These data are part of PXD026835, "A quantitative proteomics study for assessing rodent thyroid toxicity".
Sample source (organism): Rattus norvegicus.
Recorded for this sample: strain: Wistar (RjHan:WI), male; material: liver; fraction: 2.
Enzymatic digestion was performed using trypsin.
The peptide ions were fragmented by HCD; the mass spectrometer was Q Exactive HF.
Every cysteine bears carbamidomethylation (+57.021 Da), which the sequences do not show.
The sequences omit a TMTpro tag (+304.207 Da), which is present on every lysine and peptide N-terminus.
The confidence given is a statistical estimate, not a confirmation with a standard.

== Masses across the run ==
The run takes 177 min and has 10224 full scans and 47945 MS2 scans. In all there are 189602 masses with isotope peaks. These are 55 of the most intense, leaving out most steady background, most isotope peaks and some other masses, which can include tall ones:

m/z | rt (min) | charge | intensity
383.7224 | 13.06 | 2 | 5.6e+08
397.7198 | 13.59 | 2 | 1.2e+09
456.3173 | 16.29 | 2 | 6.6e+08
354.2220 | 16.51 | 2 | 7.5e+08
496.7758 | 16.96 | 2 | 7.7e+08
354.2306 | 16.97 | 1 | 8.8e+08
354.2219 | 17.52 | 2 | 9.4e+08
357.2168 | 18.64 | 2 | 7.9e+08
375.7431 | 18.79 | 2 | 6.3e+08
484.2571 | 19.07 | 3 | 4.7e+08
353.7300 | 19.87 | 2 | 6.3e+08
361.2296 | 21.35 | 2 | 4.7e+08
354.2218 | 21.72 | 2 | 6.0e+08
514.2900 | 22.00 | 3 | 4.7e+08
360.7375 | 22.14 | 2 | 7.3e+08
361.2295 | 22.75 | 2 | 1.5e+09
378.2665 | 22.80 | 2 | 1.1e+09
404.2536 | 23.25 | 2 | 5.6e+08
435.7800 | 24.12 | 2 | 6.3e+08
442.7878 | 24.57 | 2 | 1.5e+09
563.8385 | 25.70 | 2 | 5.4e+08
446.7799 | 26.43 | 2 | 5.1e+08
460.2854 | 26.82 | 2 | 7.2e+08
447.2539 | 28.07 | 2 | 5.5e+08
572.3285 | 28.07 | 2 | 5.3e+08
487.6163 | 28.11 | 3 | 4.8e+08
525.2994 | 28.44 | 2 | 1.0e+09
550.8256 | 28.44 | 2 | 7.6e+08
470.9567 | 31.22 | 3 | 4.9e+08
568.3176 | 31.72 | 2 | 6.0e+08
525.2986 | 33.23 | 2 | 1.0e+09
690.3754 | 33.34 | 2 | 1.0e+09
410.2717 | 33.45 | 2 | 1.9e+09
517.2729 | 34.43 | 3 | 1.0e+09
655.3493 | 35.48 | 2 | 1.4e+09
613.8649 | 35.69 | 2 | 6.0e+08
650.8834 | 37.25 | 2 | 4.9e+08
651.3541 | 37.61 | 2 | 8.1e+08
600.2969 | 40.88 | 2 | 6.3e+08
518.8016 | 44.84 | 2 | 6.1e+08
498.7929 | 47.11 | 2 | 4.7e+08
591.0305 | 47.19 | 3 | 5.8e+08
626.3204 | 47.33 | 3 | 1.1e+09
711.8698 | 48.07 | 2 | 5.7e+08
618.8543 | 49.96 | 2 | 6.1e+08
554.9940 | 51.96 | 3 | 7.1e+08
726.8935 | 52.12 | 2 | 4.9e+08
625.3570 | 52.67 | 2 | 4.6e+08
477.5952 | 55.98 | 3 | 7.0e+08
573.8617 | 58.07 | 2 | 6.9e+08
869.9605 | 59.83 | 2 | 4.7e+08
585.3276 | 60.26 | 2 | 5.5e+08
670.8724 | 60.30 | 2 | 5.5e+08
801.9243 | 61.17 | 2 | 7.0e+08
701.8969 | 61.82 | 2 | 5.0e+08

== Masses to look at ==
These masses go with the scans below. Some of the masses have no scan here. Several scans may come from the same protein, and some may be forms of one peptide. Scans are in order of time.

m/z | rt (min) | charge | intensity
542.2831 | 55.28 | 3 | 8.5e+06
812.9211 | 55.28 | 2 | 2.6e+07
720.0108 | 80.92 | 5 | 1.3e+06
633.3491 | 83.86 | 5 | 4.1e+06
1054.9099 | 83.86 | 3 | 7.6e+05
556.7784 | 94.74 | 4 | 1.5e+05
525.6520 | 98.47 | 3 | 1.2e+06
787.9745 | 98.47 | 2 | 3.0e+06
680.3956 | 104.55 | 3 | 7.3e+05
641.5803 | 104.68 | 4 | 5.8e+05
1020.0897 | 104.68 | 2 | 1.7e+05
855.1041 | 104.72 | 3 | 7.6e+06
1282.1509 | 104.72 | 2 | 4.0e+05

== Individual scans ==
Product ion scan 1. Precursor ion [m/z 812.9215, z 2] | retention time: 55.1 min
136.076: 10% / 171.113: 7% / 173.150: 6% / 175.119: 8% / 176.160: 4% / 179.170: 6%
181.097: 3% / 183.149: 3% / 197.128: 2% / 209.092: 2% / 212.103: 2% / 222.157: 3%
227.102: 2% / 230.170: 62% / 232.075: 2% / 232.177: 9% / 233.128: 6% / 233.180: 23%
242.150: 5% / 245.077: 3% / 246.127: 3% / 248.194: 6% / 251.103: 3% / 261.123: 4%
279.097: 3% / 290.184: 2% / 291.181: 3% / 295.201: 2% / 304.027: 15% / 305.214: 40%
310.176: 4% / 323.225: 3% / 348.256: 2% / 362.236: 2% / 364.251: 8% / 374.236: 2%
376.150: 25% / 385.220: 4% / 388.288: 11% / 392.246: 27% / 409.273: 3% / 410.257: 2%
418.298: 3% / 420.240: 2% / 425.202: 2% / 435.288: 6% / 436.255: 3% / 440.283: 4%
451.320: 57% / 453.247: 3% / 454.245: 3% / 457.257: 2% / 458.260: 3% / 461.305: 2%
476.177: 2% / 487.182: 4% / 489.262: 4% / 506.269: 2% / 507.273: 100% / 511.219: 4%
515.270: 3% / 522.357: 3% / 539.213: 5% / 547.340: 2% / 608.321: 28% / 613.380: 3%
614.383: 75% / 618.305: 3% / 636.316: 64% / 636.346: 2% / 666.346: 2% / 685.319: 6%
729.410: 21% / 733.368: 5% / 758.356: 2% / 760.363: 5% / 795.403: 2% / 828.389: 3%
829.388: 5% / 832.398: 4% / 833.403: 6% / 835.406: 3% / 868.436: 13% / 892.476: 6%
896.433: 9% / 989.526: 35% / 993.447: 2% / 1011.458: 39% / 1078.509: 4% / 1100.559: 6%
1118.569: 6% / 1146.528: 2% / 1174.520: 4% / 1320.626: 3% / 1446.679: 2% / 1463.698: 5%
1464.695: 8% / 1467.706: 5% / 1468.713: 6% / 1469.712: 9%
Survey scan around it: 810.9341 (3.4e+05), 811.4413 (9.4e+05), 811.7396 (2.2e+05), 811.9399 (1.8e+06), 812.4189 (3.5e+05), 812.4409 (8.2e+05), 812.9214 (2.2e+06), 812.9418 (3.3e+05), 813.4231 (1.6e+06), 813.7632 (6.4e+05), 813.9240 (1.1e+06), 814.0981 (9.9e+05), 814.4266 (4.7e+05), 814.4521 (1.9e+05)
Marked peaks: 136.076 -> immonium Y | 209.092 -> int. EP-H2O | 227.102 -> int. EP | 233.128 -> int. PY-CO | 245.077 -> int. DE | 251.103 -> int. YD-CO | 261.123 -> int. PY | 279.097 -> int. YD | 305.214 -> whole tag | 364.251 -> a(1) | 376.150 -> int. PYD | 392.246 -> b(1) | 451.320 -> y(1) | 489.262 -> b(2)-H2O | 507.273 -> b(2) | 539.213 -> int. PYDY | 608.321 -> a(3) | 614.383 -> y(2) | 618.305 -> b(3)-H2O | 636.316 -> b(3) | 729.410 -> y(3) | 733.368 -> b(4) | 868.436 -> a(5) | 892.476 -> y(4) | 896.433 -> b(5) | 989.526 -> y(5) | 993.447 -> b(6)-H2O | 1011.458 -> b(6) | 1100.559 -> y(6)-H2O | 1118.569 -> y(6) | 1146.528 -> a(7) | 1174.520 -> b(7)
Call: SDEPYDYK
Certainty: 0.99
Close rivals: none close

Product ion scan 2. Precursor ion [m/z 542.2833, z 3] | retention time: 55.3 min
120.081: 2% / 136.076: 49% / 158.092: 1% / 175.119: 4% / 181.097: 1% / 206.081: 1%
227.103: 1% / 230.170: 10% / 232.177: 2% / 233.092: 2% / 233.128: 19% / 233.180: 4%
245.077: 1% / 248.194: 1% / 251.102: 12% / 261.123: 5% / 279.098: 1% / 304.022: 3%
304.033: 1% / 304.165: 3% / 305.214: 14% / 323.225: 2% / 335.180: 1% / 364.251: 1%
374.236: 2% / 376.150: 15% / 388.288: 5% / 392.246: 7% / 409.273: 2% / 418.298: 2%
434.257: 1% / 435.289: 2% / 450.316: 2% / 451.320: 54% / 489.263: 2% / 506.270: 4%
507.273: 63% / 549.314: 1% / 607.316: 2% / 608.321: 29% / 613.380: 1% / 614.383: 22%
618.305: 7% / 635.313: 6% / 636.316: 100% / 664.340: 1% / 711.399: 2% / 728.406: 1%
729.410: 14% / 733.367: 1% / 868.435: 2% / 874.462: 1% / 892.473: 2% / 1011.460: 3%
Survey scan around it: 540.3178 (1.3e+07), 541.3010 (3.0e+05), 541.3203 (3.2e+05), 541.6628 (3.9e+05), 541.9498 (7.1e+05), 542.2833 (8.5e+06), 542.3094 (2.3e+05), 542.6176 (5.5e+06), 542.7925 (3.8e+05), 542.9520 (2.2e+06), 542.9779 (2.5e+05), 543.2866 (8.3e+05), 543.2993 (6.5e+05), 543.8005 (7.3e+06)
The same neutral mass as scan 1, in a different charge state and at about the same time. Shared peaks include scan 1's b(2), b(3), b(4), b(6), y(1), y(2), y(3) and y(4).
Marked peaks: 136.076 -> immonium Y | 227.103 -> int. EP | 233.128 -> int. PY-CO | 245.077 -> int. DE | 251.102 -> int. YD-CO | 261.123 -> int. PY | 279.098 -> int. YD | 305.214 -> whole tag | 364.251 -> a(1) | 376.150 -> int. PYD | 392.246 -> b(1) | 451.320 -> y(1) | 489.263 -> b(2)-H2O | 507.273 -> b(2) | 608.321 -> a(3) | 614.383 -> y(2) | 618.305 -> b(3)-H2O | 636.316 -> b(3) | 711.399 -> y(3)-H2O | 729.410 -> y(3) | 733.367 -> b(4) | 874.462 -> y(4)-H2O | 892.473 -> y(4) | 1011.460 -> b(6)
Call: SDEPYDYK
Certainty: 0.99
Close rivals: none close

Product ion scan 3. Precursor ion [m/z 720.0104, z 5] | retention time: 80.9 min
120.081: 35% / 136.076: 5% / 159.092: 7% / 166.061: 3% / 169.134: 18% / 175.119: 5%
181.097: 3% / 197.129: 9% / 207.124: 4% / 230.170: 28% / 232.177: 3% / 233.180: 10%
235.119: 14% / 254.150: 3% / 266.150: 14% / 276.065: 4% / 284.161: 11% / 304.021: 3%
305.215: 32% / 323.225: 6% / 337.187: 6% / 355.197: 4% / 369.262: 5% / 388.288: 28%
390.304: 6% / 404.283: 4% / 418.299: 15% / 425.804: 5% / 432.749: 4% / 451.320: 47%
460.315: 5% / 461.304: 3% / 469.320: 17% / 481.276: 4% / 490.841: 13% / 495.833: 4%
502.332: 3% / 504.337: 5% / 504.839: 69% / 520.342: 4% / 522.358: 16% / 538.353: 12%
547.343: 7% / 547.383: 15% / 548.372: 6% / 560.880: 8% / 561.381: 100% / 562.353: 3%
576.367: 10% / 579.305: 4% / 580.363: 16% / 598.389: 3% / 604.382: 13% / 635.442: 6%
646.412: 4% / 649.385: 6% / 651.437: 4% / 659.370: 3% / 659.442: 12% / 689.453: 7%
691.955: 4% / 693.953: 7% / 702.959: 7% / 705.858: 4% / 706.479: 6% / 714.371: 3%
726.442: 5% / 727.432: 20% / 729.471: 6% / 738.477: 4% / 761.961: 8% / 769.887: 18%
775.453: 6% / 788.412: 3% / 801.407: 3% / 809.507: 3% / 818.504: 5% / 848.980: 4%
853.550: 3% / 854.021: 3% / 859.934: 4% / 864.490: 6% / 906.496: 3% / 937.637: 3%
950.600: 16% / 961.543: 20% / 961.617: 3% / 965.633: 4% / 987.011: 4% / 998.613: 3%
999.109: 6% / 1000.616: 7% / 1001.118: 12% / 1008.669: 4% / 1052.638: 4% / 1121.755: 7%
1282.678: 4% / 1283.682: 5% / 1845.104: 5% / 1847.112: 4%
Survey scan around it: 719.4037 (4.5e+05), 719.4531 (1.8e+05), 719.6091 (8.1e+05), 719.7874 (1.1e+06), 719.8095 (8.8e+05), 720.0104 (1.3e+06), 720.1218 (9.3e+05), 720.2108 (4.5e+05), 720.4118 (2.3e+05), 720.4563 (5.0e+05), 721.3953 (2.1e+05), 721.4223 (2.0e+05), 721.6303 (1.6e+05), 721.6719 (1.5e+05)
Marked peaks: 120.081 -> immonium F | 169.134 -> int. PV-CO | 197.129 -> int. PV | 207.124 -> int. PH-CO | 235.119 -> int. PH | 266.150 -> int. PVS-H2O | 276.065 -> int. CD | 284.161 -> int. PVS | 305.215 -> whole tag | 355.197 -> int. PVSA | 369.262 -> b(1)++ | 425.804 -> b(2)++ | 432.749 -> y(4)++ | 451.320 -> y(1) | 460.315 -> b(3)-H2O++ | 469.320 -> b(3)++ | 481.276 -> y(5)++ | 495.833 -> b(4)-H2O++ | 502.332 -> int. SK-H2O | 504.839 -> b(4)++ | 520.342 -> int. SK | 561.381 -> b(5)++ | 562.353 -> y(2)-H2O | 580.363 -> y(2) | 649.385 -> int. ESK | 659.442 -> b(7)++ | 693.953 -> b(8)-H2O++ | 702.959 -> b(8)++ | 727.432 -> y(3) | 729.471 -> b(9)-H2O++ | 738.477 -> b(9)++ | 848.980 -> y(9)++ | 864.490 -> y(4) | 906.496 -> y(10)++ | 937.637 -> b(3) | 961.543 -> y(5) | 1008.669 -> b(4) | 1121.755 -> b(5)
Call: KLSAIPVSAFCDSESKPHFEK as its M+2 isotope
Certainty: 0.99
Close rivals: none close

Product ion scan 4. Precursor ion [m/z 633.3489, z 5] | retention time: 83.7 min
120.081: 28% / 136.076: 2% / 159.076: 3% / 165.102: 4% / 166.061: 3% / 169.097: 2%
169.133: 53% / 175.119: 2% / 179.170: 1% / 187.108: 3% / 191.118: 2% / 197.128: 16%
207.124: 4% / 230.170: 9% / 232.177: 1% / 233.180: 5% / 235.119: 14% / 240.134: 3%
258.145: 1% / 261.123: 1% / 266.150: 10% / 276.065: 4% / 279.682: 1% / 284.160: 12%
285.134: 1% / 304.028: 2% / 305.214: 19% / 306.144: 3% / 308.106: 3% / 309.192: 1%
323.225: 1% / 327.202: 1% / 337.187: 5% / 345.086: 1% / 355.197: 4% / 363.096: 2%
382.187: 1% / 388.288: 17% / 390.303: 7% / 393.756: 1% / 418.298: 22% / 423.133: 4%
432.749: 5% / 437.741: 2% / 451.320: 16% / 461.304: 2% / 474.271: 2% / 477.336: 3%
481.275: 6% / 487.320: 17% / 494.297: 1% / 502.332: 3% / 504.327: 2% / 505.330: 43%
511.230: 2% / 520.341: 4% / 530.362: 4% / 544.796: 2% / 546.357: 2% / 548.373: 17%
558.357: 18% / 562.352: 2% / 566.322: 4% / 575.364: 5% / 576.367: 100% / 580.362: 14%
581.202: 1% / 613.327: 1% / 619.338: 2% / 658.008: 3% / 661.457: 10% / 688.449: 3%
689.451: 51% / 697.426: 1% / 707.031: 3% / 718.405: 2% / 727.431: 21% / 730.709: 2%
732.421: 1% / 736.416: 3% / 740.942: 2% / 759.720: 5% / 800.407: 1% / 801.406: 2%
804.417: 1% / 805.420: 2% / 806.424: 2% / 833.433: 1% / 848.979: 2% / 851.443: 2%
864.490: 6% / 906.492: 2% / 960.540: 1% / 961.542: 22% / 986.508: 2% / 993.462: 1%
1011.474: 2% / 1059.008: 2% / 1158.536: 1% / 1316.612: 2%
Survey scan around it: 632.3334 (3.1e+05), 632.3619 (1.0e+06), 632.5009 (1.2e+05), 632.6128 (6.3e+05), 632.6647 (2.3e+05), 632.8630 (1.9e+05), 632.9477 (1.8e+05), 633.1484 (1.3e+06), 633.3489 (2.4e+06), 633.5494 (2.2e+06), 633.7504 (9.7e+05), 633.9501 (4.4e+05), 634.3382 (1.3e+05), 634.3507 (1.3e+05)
Marked peaks: 120.081 -> immonium F | 159.076 -> int. SA | 169.097 -> int. VS-H2O | 169.133 -> int. PV-CO | 187.108 -> int. VS | 197.128 -> int. PV | 207.124 -> int. PH-CO | 235.119 -> int. PH | 240.134 -> int. VSA-H2O | 258.145 -> int. VSA | 266.150 -> int. PVS-H2O | 276.065 -> int. CD | 284.160 -> int. PVS | 285.134 -> int. HF | 305.214 -> whole tag | 306.144 -> int. SAF | 308.106 -> int. FC | 345.086 -> int. CDS-H2O | 355.197 -> int. PVSA | 363.096 -> int. CDS | 382.187 -> int. PHF | 390.303 -> a(1) | 418.298 -> b(1) | 423.133 -> int. FCD | 432.749 -> y(4)++ | 451.320 -> y(1) | 477.336 -> a(2) | 481.275 -> y(5)++ | 487.320 -> b(2)-H2O | 494.297 -> y(7)+++ | 502.332 -> int. SK-H2O | 505.330 -> b(2) | 511.230 -> int. PHFE | 520.341 -> int. SK | 530.362 -> int. KP | 548.373 -> a(3) | 558.357 -> b(3)-H2O | 562.352 -> y(2)-H2O | 566.322 -> y(9)+++ | 576.367 -> b(3) | 580.362 -> y(2) | 658.008 -> y(11)+++ | 661.457 -> a(4) | 689.451 -> b(4) | 697.426 -> y(6)++ | 707.031 -> y(12)+++ | 727.431 -> y(3) | 730.709 -> y(13)+++ | 736.416 -> int. SESK | 740.942 -> y(7)++ | 759.720 -> y(14)+++ | 848.979 -> y(9)++ | 864.490 -> y(4) | 906.492 -> y(10)++ | 961.542 -> y(5) | 986.508 -> y(11)++
Call: LSAIPVSAFCDSESKPHFEK as its M+1 isotope
Certainty: 0.99
Close rivals: none close

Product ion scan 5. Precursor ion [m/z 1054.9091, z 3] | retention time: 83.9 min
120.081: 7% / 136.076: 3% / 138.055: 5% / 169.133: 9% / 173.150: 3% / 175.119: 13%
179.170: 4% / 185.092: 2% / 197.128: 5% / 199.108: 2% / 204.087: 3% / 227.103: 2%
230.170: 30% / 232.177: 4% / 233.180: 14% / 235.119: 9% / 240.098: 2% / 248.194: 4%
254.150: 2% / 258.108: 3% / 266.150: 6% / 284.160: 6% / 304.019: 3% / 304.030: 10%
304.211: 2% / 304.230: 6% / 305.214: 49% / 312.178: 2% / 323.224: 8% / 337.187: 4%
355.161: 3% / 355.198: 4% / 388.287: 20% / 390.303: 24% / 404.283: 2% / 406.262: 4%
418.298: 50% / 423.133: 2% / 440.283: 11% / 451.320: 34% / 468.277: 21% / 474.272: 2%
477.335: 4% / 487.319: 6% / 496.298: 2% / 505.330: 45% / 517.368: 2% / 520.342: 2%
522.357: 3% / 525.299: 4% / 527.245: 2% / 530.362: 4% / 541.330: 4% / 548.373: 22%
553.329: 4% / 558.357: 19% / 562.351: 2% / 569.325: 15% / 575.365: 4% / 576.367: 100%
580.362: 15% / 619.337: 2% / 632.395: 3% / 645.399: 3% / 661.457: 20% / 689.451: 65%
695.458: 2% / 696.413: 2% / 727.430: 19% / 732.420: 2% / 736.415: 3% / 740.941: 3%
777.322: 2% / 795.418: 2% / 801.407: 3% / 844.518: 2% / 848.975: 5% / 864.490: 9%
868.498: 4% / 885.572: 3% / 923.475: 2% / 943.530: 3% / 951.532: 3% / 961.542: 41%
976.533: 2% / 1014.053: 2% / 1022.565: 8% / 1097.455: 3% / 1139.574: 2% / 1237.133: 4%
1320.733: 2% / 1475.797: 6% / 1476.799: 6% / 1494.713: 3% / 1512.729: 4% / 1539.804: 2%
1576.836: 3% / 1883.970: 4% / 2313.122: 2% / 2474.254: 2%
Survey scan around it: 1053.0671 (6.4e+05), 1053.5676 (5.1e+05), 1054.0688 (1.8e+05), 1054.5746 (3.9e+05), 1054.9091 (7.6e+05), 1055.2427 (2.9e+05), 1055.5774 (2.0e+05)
Marked peaks: 120.081 -> immonium F | 169.133 -> int. PV-CO | 197.128 -> int. PV | 235.119 -> int. PH | 266.150 -> int. PVS-H2O | 284.160 -> int. PVS | 305.214 -> whole tag | 355.198 -> int. PVSA | 390.303 -> a(1) | 418.298 -> b(1) | 423.133 -> int. FCD | 451.320 -> y(1) | 477.335 -> a(2) | 487.319 -> b(2)-H2O | 505.330 -> b(2) | 520.342 -> int. SK | 530.362 -> int. KP | 548.373 -> a(3) | 558.357 -> b(3)-H2O | 562.351 -> y(2)-H2O | 576.367 -> b(3) | 580.362 -> y(2) | 661.457 -> a(4) | 689.451 -> b(4) | 727.430 -> y(3) | 736.415 -> int. SESK | 740.941 -> y(7)++ | 848.975 -> y(9)++ | 864.490 -> y(4) | 885.572 -> b(6) | 943.530 -> y(5)-H2O | 961.542 -> y(5) | 1237.133 -> y(16)++
Call: LSAIPVSAFCDSESKPHFEK as its M+1 isotope
Certainty: 0.99
Close rivals: none close

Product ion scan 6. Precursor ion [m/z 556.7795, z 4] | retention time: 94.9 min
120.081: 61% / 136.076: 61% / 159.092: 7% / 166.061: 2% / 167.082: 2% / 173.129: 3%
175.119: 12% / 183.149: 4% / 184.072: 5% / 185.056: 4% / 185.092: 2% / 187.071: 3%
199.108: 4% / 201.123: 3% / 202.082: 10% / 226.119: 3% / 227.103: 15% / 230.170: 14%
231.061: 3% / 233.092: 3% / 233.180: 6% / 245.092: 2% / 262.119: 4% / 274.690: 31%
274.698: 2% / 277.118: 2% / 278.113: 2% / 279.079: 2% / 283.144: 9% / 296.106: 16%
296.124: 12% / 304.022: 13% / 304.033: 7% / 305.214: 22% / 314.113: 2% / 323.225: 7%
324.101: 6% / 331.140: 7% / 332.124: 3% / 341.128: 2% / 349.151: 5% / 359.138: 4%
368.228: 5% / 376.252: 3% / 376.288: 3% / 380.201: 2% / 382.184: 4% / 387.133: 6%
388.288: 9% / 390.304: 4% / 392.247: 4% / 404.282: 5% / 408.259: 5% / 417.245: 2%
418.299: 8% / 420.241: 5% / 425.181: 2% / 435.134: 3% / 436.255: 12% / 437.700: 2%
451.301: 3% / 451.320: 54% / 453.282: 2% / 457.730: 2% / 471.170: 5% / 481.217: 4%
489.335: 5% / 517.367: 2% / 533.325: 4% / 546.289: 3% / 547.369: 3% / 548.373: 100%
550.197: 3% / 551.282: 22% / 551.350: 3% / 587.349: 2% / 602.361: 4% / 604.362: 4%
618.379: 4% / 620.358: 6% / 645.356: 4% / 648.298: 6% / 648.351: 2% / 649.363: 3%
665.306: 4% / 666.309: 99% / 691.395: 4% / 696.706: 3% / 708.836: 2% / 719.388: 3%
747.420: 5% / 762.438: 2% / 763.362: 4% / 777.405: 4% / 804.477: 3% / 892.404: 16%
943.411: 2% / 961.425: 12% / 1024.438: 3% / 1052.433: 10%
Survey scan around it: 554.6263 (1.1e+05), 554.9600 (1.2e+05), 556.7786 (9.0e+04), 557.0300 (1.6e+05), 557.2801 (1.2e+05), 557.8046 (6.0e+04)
Marked peaks: 120.081 -> immonium F | 136.076 -> immonium Y | 173.129 -> int. SL-CO | 184.072 -> int. NS-H2O | 199.108 -> int. PE-CO | 201.123 -> int. SL | 202.082 -> int. NS | 227.103 -> int. PE | 231.061 -> int. DD | 262.119 -> int. FN | 274.690 -> y(2)++ | 296.106 -> int. CY-CO | 305.214 -> whole tag | 324.101 -> int. CY | 331.140 -> int. FNS-H2O | 349.151 -> int. FNS | 387.133 -> int. PEC | 408.259 -> a(1) | 425.181 -> int. YFN | 436.255 -> b(1) | 451.320 -> y(1) | 471.170 -> int. CYF | 548.373 -> y(2) | 550.197 -> int. PECY | 551.282 -> b(2) | 648.298 -> b(3)-H2O | 666.309 -> b(3) | 763.362 -> b(4) | 892.404 -> b(5) | 1024.438 -> a(6) | 1052.433 -> b(6)
Call: MDDPECYFNSLPK
Certainty: 0.99
Close rivals: none close

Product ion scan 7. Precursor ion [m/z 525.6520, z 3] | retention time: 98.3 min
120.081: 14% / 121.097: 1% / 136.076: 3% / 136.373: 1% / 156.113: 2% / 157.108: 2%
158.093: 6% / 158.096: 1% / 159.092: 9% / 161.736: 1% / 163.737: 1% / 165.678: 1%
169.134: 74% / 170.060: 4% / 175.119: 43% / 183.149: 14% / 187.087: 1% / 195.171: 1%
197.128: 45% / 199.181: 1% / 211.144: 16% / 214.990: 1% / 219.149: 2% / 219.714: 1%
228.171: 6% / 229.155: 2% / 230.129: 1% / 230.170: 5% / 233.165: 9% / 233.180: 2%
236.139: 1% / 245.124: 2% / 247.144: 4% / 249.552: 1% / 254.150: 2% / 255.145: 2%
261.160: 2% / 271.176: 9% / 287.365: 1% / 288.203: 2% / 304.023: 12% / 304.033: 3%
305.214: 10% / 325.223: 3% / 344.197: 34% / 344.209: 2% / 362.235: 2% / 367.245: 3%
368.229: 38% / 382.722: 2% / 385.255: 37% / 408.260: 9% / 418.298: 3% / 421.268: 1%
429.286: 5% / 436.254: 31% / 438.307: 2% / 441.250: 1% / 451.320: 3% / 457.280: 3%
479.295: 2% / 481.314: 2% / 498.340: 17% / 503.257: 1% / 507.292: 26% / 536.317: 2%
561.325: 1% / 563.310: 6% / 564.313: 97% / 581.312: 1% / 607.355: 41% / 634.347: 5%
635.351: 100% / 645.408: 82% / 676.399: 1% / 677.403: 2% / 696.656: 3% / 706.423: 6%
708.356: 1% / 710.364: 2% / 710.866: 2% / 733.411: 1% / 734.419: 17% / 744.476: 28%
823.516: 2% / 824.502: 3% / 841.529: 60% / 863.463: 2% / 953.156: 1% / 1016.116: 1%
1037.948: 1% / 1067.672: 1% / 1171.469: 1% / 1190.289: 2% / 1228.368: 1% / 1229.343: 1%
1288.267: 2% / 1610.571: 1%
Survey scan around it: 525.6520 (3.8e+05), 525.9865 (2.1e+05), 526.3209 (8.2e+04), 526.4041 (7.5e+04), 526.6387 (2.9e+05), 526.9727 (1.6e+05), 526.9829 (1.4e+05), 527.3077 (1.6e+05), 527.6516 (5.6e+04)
Marked peaks: 120.081 -> immonium F | 157.108 -> y(1)-H2O | 158.093 -> y(1)-NH3 | 169.134 -> int. VP-CO | 175.119 -> y(1) | 183.149 -> int. IP-CO | 197.128 -> int. VP | 211.144 -> int. IP | 219.149 -> int. VF-CO | 233.165 -> int. FI-CO | 247.144 -> int. VF | 261.160 -> int. FI | 271.176 -> y(2)-NH3 | 288.203 -> y(2) | 305.214 -> whole tag | 344.197 -> int. PVF | 367.245 -> y(3)-H2O | 368.229 -> y(3)-NH3 | 385.255 -> y(3) | 408.260 -> a(1) | 421.268 -> y(7)++ | 436.254 -> b(1) | 457.280 -> int. PVFI | 479.295 -> a(2) | 481.314 -> y(4)-NH3 | 498.340 -> y(4) | 507.292 -> b(2) | 536.317 -> a(3) | 564.313 -> b(3) | 607.355 -> a(4) | 635.351 -> b(4) | 645.408 -> y(5) | 706.423 -> a(5) | 734.419 -> b(5) | 744.476 -> y(6) | 824.502 -> y(7)-NH3 | 841.529 -> y(7)
Call: MAGAVPVFIPLR
Certainty: 0.99
Close rivals: none close

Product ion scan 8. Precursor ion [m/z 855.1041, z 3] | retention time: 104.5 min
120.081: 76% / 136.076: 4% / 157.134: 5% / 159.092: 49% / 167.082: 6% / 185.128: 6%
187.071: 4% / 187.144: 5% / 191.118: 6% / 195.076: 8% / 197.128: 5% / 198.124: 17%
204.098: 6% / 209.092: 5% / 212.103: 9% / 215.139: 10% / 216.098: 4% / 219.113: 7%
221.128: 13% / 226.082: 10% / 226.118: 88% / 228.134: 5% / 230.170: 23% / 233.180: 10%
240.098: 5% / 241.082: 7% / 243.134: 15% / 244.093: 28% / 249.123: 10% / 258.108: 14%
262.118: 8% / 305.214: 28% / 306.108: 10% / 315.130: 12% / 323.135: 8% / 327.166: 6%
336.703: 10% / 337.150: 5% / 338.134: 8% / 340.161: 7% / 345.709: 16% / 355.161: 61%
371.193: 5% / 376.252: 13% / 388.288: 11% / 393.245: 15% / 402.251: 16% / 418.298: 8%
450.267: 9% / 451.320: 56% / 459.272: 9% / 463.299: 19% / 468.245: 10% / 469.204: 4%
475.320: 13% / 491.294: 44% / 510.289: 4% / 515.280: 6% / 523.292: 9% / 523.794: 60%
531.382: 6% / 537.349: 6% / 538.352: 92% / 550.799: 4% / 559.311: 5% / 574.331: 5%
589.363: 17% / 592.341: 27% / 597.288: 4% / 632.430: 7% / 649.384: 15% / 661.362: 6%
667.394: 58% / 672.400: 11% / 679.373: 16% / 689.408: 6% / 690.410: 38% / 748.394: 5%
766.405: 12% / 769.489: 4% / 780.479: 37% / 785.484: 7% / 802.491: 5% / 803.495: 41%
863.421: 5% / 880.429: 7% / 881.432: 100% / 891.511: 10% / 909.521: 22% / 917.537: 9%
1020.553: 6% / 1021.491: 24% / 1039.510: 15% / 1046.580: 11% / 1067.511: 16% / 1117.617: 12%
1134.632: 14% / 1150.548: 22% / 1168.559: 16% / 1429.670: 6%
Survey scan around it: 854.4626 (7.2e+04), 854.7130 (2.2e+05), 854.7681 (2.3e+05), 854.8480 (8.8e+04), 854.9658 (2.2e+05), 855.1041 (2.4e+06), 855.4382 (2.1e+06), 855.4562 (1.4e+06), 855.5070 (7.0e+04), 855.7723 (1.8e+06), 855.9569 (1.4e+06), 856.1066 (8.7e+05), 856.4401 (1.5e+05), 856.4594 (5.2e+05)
Marked peaks: 120.081 -> immonium F | 159.092 -> immonium W | 198.124 -> int. PQ-CO | 212.103 -> int. NP | 215.139 -> int. EL-CO | 221.128 -> int. TF-CO | 226.118 -> int. PQ | 240.098 -> int. QE-H2O | 243.134 -> int. EL | 249.123 -> int. TF | 258.108 -> int. QE | 262.118 -> int. FN | 305.214 -> whole tag | 337.150 -> int. PQE-H2O | 340.161 -> int. NPQ | 355.161 -> int. PQE | 371.193 -> int. QEL | 451.320 -> y(1) | 463.299 -> a(1) | 468.245 -> int. PQEL | 469.204 -> int. NPQE | 491.294 -> b(1) | 510.289 -> y(6)-H2O++ | 538.352 -> y(2) | 559.311 -> y(7)-NH3++ | 574.331 -> b(2)-H2O | 592.341 -> b(2) | 597.288 -> int. PQELE | 649.384 -> y(3)-H2O | 661.362 -> b(3)-H2O | 667.394 -> y(3) | 679.373 -> b(3) | 748.394 -> b(4)-H2O | 766.405 -> b(4) | 780.479 -> y(4) | 863.421 -> b(5)-H2O | 881.432 -> b(5) | 891.511 -> y(5)-H2O | 909.521 -> y(5) | 1020.553 -> y(6)-NH3 | 1039.510 -> a(6) | 1067.511 -> b(6) | 1134.632 -> y(7) | 1150.548 -> b(7)-H2O | 1168.559 -> b(7) | 1429.670 -> b(9)
Call: WTSSDWTFNPQELESK
Certainty: 0.99
Close rivals: none close

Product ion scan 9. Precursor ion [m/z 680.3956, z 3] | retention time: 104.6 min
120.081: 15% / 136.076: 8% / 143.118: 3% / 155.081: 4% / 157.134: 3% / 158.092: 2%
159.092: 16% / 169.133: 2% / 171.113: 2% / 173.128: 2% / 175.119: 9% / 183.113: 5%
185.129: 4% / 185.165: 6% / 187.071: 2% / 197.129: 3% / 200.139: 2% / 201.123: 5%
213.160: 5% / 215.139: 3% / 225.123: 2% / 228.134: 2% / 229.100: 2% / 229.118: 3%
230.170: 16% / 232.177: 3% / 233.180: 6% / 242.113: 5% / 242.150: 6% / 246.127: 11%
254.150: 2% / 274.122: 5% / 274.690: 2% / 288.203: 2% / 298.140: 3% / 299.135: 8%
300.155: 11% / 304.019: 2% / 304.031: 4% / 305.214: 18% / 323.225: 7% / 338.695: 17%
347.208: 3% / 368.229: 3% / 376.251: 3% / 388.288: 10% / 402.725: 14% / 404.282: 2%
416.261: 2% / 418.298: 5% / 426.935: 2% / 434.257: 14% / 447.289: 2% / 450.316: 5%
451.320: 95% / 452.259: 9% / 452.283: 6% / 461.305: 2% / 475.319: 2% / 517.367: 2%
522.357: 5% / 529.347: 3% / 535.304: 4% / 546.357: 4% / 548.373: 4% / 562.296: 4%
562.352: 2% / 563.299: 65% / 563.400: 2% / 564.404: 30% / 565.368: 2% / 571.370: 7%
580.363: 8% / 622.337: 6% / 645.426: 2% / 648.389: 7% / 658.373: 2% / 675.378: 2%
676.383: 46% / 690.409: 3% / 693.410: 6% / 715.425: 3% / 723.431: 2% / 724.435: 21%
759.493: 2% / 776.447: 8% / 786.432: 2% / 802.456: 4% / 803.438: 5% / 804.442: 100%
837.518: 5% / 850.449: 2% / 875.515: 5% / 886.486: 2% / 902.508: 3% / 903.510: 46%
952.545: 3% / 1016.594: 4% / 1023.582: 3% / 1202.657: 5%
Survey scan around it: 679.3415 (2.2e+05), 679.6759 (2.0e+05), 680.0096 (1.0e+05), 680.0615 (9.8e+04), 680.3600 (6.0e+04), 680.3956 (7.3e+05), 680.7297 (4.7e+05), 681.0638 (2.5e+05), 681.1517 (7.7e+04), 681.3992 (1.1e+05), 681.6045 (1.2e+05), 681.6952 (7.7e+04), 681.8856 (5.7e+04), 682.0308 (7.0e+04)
Marked peaks: 157.134 -> int. IA-CO | 185.129 -> int. IA | 185.165 -> int. VI-CO | 187.071 -> int. AD | 200.139 -> int. QV-CO | 201.123 -> int. DL-CO | 213.160 -> int. VI | 228.134 -> int. QV | 229.118 -> int. DL | 242.150 -> int. LQ | 246.127 -> int. LC-CO | 274.122 -> int. LC | 300.155 -> int. IAD | 305.214 -> whole tag | 434.257 -> b(1) | 451.320 -> y(1) | 535.304 -> a(2) | 563.299 -> b(2) | 564.404 -> y(2) | 648.389 -> a(3) | 658.373 -> b(3)-H2O | 676.383 -> b(3) | 724.435 -> y(3) | 776.447 -> a(4) | 786.432 -> b(4)-H2O | 804.442 -> b(4) | 837.518 -> y(4) | 875.515 -> a(5) | 886.486 -> b(5)-NH3 | 903.510 -> b(5) | 952.545 -> y(5) | 1016.594 -> b(6) | 1023.582 -> y(6) | 1202.657 -> b(8)
Call: EELQVIADLCIK
Certainty: 0.99
Close rivals: none close

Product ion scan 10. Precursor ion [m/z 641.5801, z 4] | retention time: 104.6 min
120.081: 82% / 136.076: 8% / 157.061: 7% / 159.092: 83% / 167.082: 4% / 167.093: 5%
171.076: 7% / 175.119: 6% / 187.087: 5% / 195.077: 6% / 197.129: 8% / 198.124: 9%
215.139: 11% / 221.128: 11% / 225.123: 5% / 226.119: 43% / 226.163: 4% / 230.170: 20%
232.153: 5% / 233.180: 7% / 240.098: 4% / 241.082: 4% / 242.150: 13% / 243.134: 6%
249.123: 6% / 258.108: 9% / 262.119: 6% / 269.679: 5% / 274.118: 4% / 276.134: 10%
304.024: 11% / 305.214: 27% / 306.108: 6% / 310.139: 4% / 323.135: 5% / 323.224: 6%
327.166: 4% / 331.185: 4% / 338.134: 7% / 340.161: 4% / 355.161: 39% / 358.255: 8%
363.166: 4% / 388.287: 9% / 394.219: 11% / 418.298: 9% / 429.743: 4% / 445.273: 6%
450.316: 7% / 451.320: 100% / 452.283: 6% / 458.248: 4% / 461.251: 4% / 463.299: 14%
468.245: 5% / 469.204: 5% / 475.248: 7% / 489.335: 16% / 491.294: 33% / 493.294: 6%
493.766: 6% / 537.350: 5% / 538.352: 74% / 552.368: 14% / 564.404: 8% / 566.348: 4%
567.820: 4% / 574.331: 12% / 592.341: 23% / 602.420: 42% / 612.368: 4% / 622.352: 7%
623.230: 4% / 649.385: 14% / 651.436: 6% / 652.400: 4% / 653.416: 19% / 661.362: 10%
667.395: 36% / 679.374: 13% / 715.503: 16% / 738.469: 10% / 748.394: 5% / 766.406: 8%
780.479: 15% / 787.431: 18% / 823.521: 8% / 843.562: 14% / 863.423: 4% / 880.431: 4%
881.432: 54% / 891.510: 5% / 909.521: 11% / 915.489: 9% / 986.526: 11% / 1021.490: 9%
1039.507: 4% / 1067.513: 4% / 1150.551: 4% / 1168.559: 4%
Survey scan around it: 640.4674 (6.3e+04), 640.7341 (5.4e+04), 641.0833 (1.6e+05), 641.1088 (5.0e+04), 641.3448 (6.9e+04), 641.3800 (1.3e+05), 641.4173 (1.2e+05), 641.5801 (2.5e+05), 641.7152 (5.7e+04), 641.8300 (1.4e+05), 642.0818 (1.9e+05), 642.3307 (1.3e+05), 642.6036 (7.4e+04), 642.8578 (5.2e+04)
Same neutral mass as scan 8, at another charge and at about the same time. Recurring here: that scan's b(5), b(6), b(7), y(1), y(2), y(3), y(4) and y(5).
Marked peaks: 120.081 -> immonium F | 159.092 -> immonium W | 198.124 -> int. PQ-CO | 215.139 -> int. EL-CO | 221.128 -> int. TF-CO | 225.123 -> int. EL-H2O | 226.119 -> int. PQ | 226.163 -> y(1)++ | 240.098 -> int. QE-H2O | 243.134 -> int. EL | 249.123 -> int. TF | 258.108 -> int. QE | 262.119 -> int. FN | 269.679 -> y(2)++ | 305.214 -> whole tag | 340.161 -> int. NPQ | 355.161 -> int. PQE | 363.166 -> int. TFN | 451.320 -> y(1) | 463.299 -> a(1) | 468.245 -> int. PQEL | 469.204 -> int. NPQE | 491.294 -> b(1) | 538.352 -> y(2) | 567.820 -> y(7)++ | 574.331 -> b(2)-H2O | 592.341 -> b(2) | 649.385 -> y(3)-H2O | 661.362 -> b(3)-H2O | 667.395 -> y(3) | 679.374 -> b(3) | 748.394 -> b(4)-H2O | 766.406 -> b(4) | 780.479 -> y(4) | 863.423 -> b(5)-H2O | 881.432 -> b(5) | 891.510 -> y(5)-H2O | 909.521 -> y(5) | 1067.513 -> b(6) | 1150.551 -> b(7)-H2O | 1168.559 -> b(7)
Call: WTSSDWTFNPQELESK
Certainty: 0.99
Close rivals: none close
Looks chimeric with: LALIQLQVSSIK/3 at m/z 641.08, with 489.335 -> b(2) | 564.404 -> y(2) | 602.420 -> b(3) | 651.436 -> y(3) | 715.503 -> b(4) | 738.469 -> y(4) | 843.562 -> b(5)

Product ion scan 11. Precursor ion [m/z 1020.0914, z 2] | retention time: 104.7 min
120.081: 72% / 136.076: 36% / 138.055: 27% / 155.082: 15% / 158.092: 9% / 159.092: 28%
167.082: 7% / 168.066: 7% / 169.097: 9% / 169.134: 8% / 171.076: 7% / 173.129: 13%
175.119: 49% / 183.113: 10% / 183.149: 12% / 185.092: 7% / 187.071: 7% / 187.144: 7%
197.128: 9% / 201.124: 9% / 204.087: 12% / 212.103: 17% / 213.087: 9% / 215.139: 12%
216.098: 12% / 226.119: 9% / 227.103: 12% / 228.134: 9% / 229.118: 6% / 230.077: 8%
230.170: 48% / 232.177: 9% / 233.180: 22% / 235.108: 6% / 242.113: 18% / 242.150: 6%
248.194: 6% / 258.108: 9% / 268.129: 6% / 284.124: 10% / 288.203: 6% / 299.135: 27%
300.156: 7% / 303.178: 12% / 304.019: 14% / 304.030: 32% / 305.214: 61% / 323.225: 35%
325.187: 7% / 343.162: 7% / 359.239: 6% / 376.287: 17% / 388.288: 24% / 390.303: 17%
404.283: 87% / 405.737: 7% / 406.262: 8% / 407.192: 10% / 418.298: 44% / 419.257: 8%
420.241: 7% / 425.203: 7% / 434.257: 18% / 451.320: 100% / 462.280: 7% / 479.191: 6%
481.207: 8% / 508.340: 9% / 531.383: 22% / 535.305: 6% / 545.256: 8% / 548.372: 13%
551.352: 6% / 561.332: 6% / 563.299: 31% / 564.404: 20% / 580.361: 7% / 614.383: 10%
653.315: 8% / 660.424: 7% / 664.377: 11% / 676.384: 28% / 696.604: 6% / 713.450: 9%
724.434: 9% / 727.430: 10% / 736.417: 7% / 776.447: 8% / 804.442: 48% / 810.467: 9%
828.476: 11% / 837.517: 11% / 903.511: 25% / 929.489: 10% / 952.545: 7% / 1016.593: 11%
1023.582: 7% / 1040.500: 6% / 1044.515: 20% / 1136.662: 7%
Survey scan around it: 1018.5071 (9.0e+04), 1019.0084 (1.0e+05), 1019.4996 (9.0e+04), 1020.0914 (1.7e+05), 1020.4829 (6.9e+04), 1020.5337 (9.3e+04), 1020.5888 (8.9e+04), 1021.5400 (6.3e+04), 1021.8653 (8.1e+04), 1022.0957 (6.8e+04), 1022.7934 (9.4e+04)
Same neutral mass as scan 9, in a different charge state and at about the same time. The peaks in common include scan 9's b(5), b(6), y(1), y(2), y(3), y(4), y(5) and y(6).
Marked peaks: 300.156 -> int. IAD | 305.214 -> whole tag | 406.262 -> a(1) | 434.257 -> b(1) | 451.320 -> y(1) | 535.305 -> a(2) | 563.299 -> b(2) | 564.404 -> y(2) | 676.384 -> b(3) | 724.434 -> y(3) | 776.447 -> a(4) | 804.442 -> b(4) | 837.517 -> y(4) | 903.511 -> b(5) | 952.545 -> y(5) | 1016.593 -> b(6) | 1023.582 -> y(6) | 1136.662 -> y(7)
Call: EELQVIADLCIK
Certainty: 0.99
Close rivals: none close

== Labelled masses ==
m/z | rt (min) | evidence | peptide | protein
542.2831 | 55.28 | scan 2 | SDEPYDYK | Kyat3
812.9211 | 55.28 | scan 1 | SDEPYDYK | Kyat3
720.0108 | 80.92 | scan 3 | KLSAIPVSAFCDSESKPHFEK as its M+2 isotope | Kyat3
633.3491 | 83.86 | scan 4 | LSAIPVSAFCDSESKPHFEK as its M+1 isotope | Kyat3
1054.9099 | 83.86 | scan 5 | LSAIPVSAFCDSESKPHFEK as its M+1 isotope | Kyat3
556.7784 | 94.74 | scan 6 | MDDPECYFNSLPK | Kyat3
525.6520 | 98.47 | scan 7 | MAGAVPVFIPLR | Kyat3
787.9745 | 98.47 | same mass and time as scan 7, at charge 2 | MAGAVPVFIPLR | Kyat3
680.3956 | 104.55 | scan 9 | EELQVIADLCIK | Kyat3
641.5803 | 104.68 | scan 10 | WTSSDWTFNPQELESK | Kyat3
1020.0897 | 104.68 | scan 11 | EELQVIADLCIK | Kyat3
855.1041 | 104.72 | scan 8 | WTSSDWTFNPQELESK | Kyat3
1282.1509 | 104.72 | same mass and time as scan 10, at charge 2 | WTSSDWTFNPQELESK | Kyat3

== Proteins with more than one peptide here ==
- Scans 1, 2, 3, 4, 5, 6, 7, 8, 9, 10 and 11: 7 peptides of Kynurenine--oxoglutarate transaminase 3 (Kyat3, Q58FK9). These scans cover residues 168-179, 188-203, 227-238, 332-344, 389-396 and 406-426 of its 454 residues.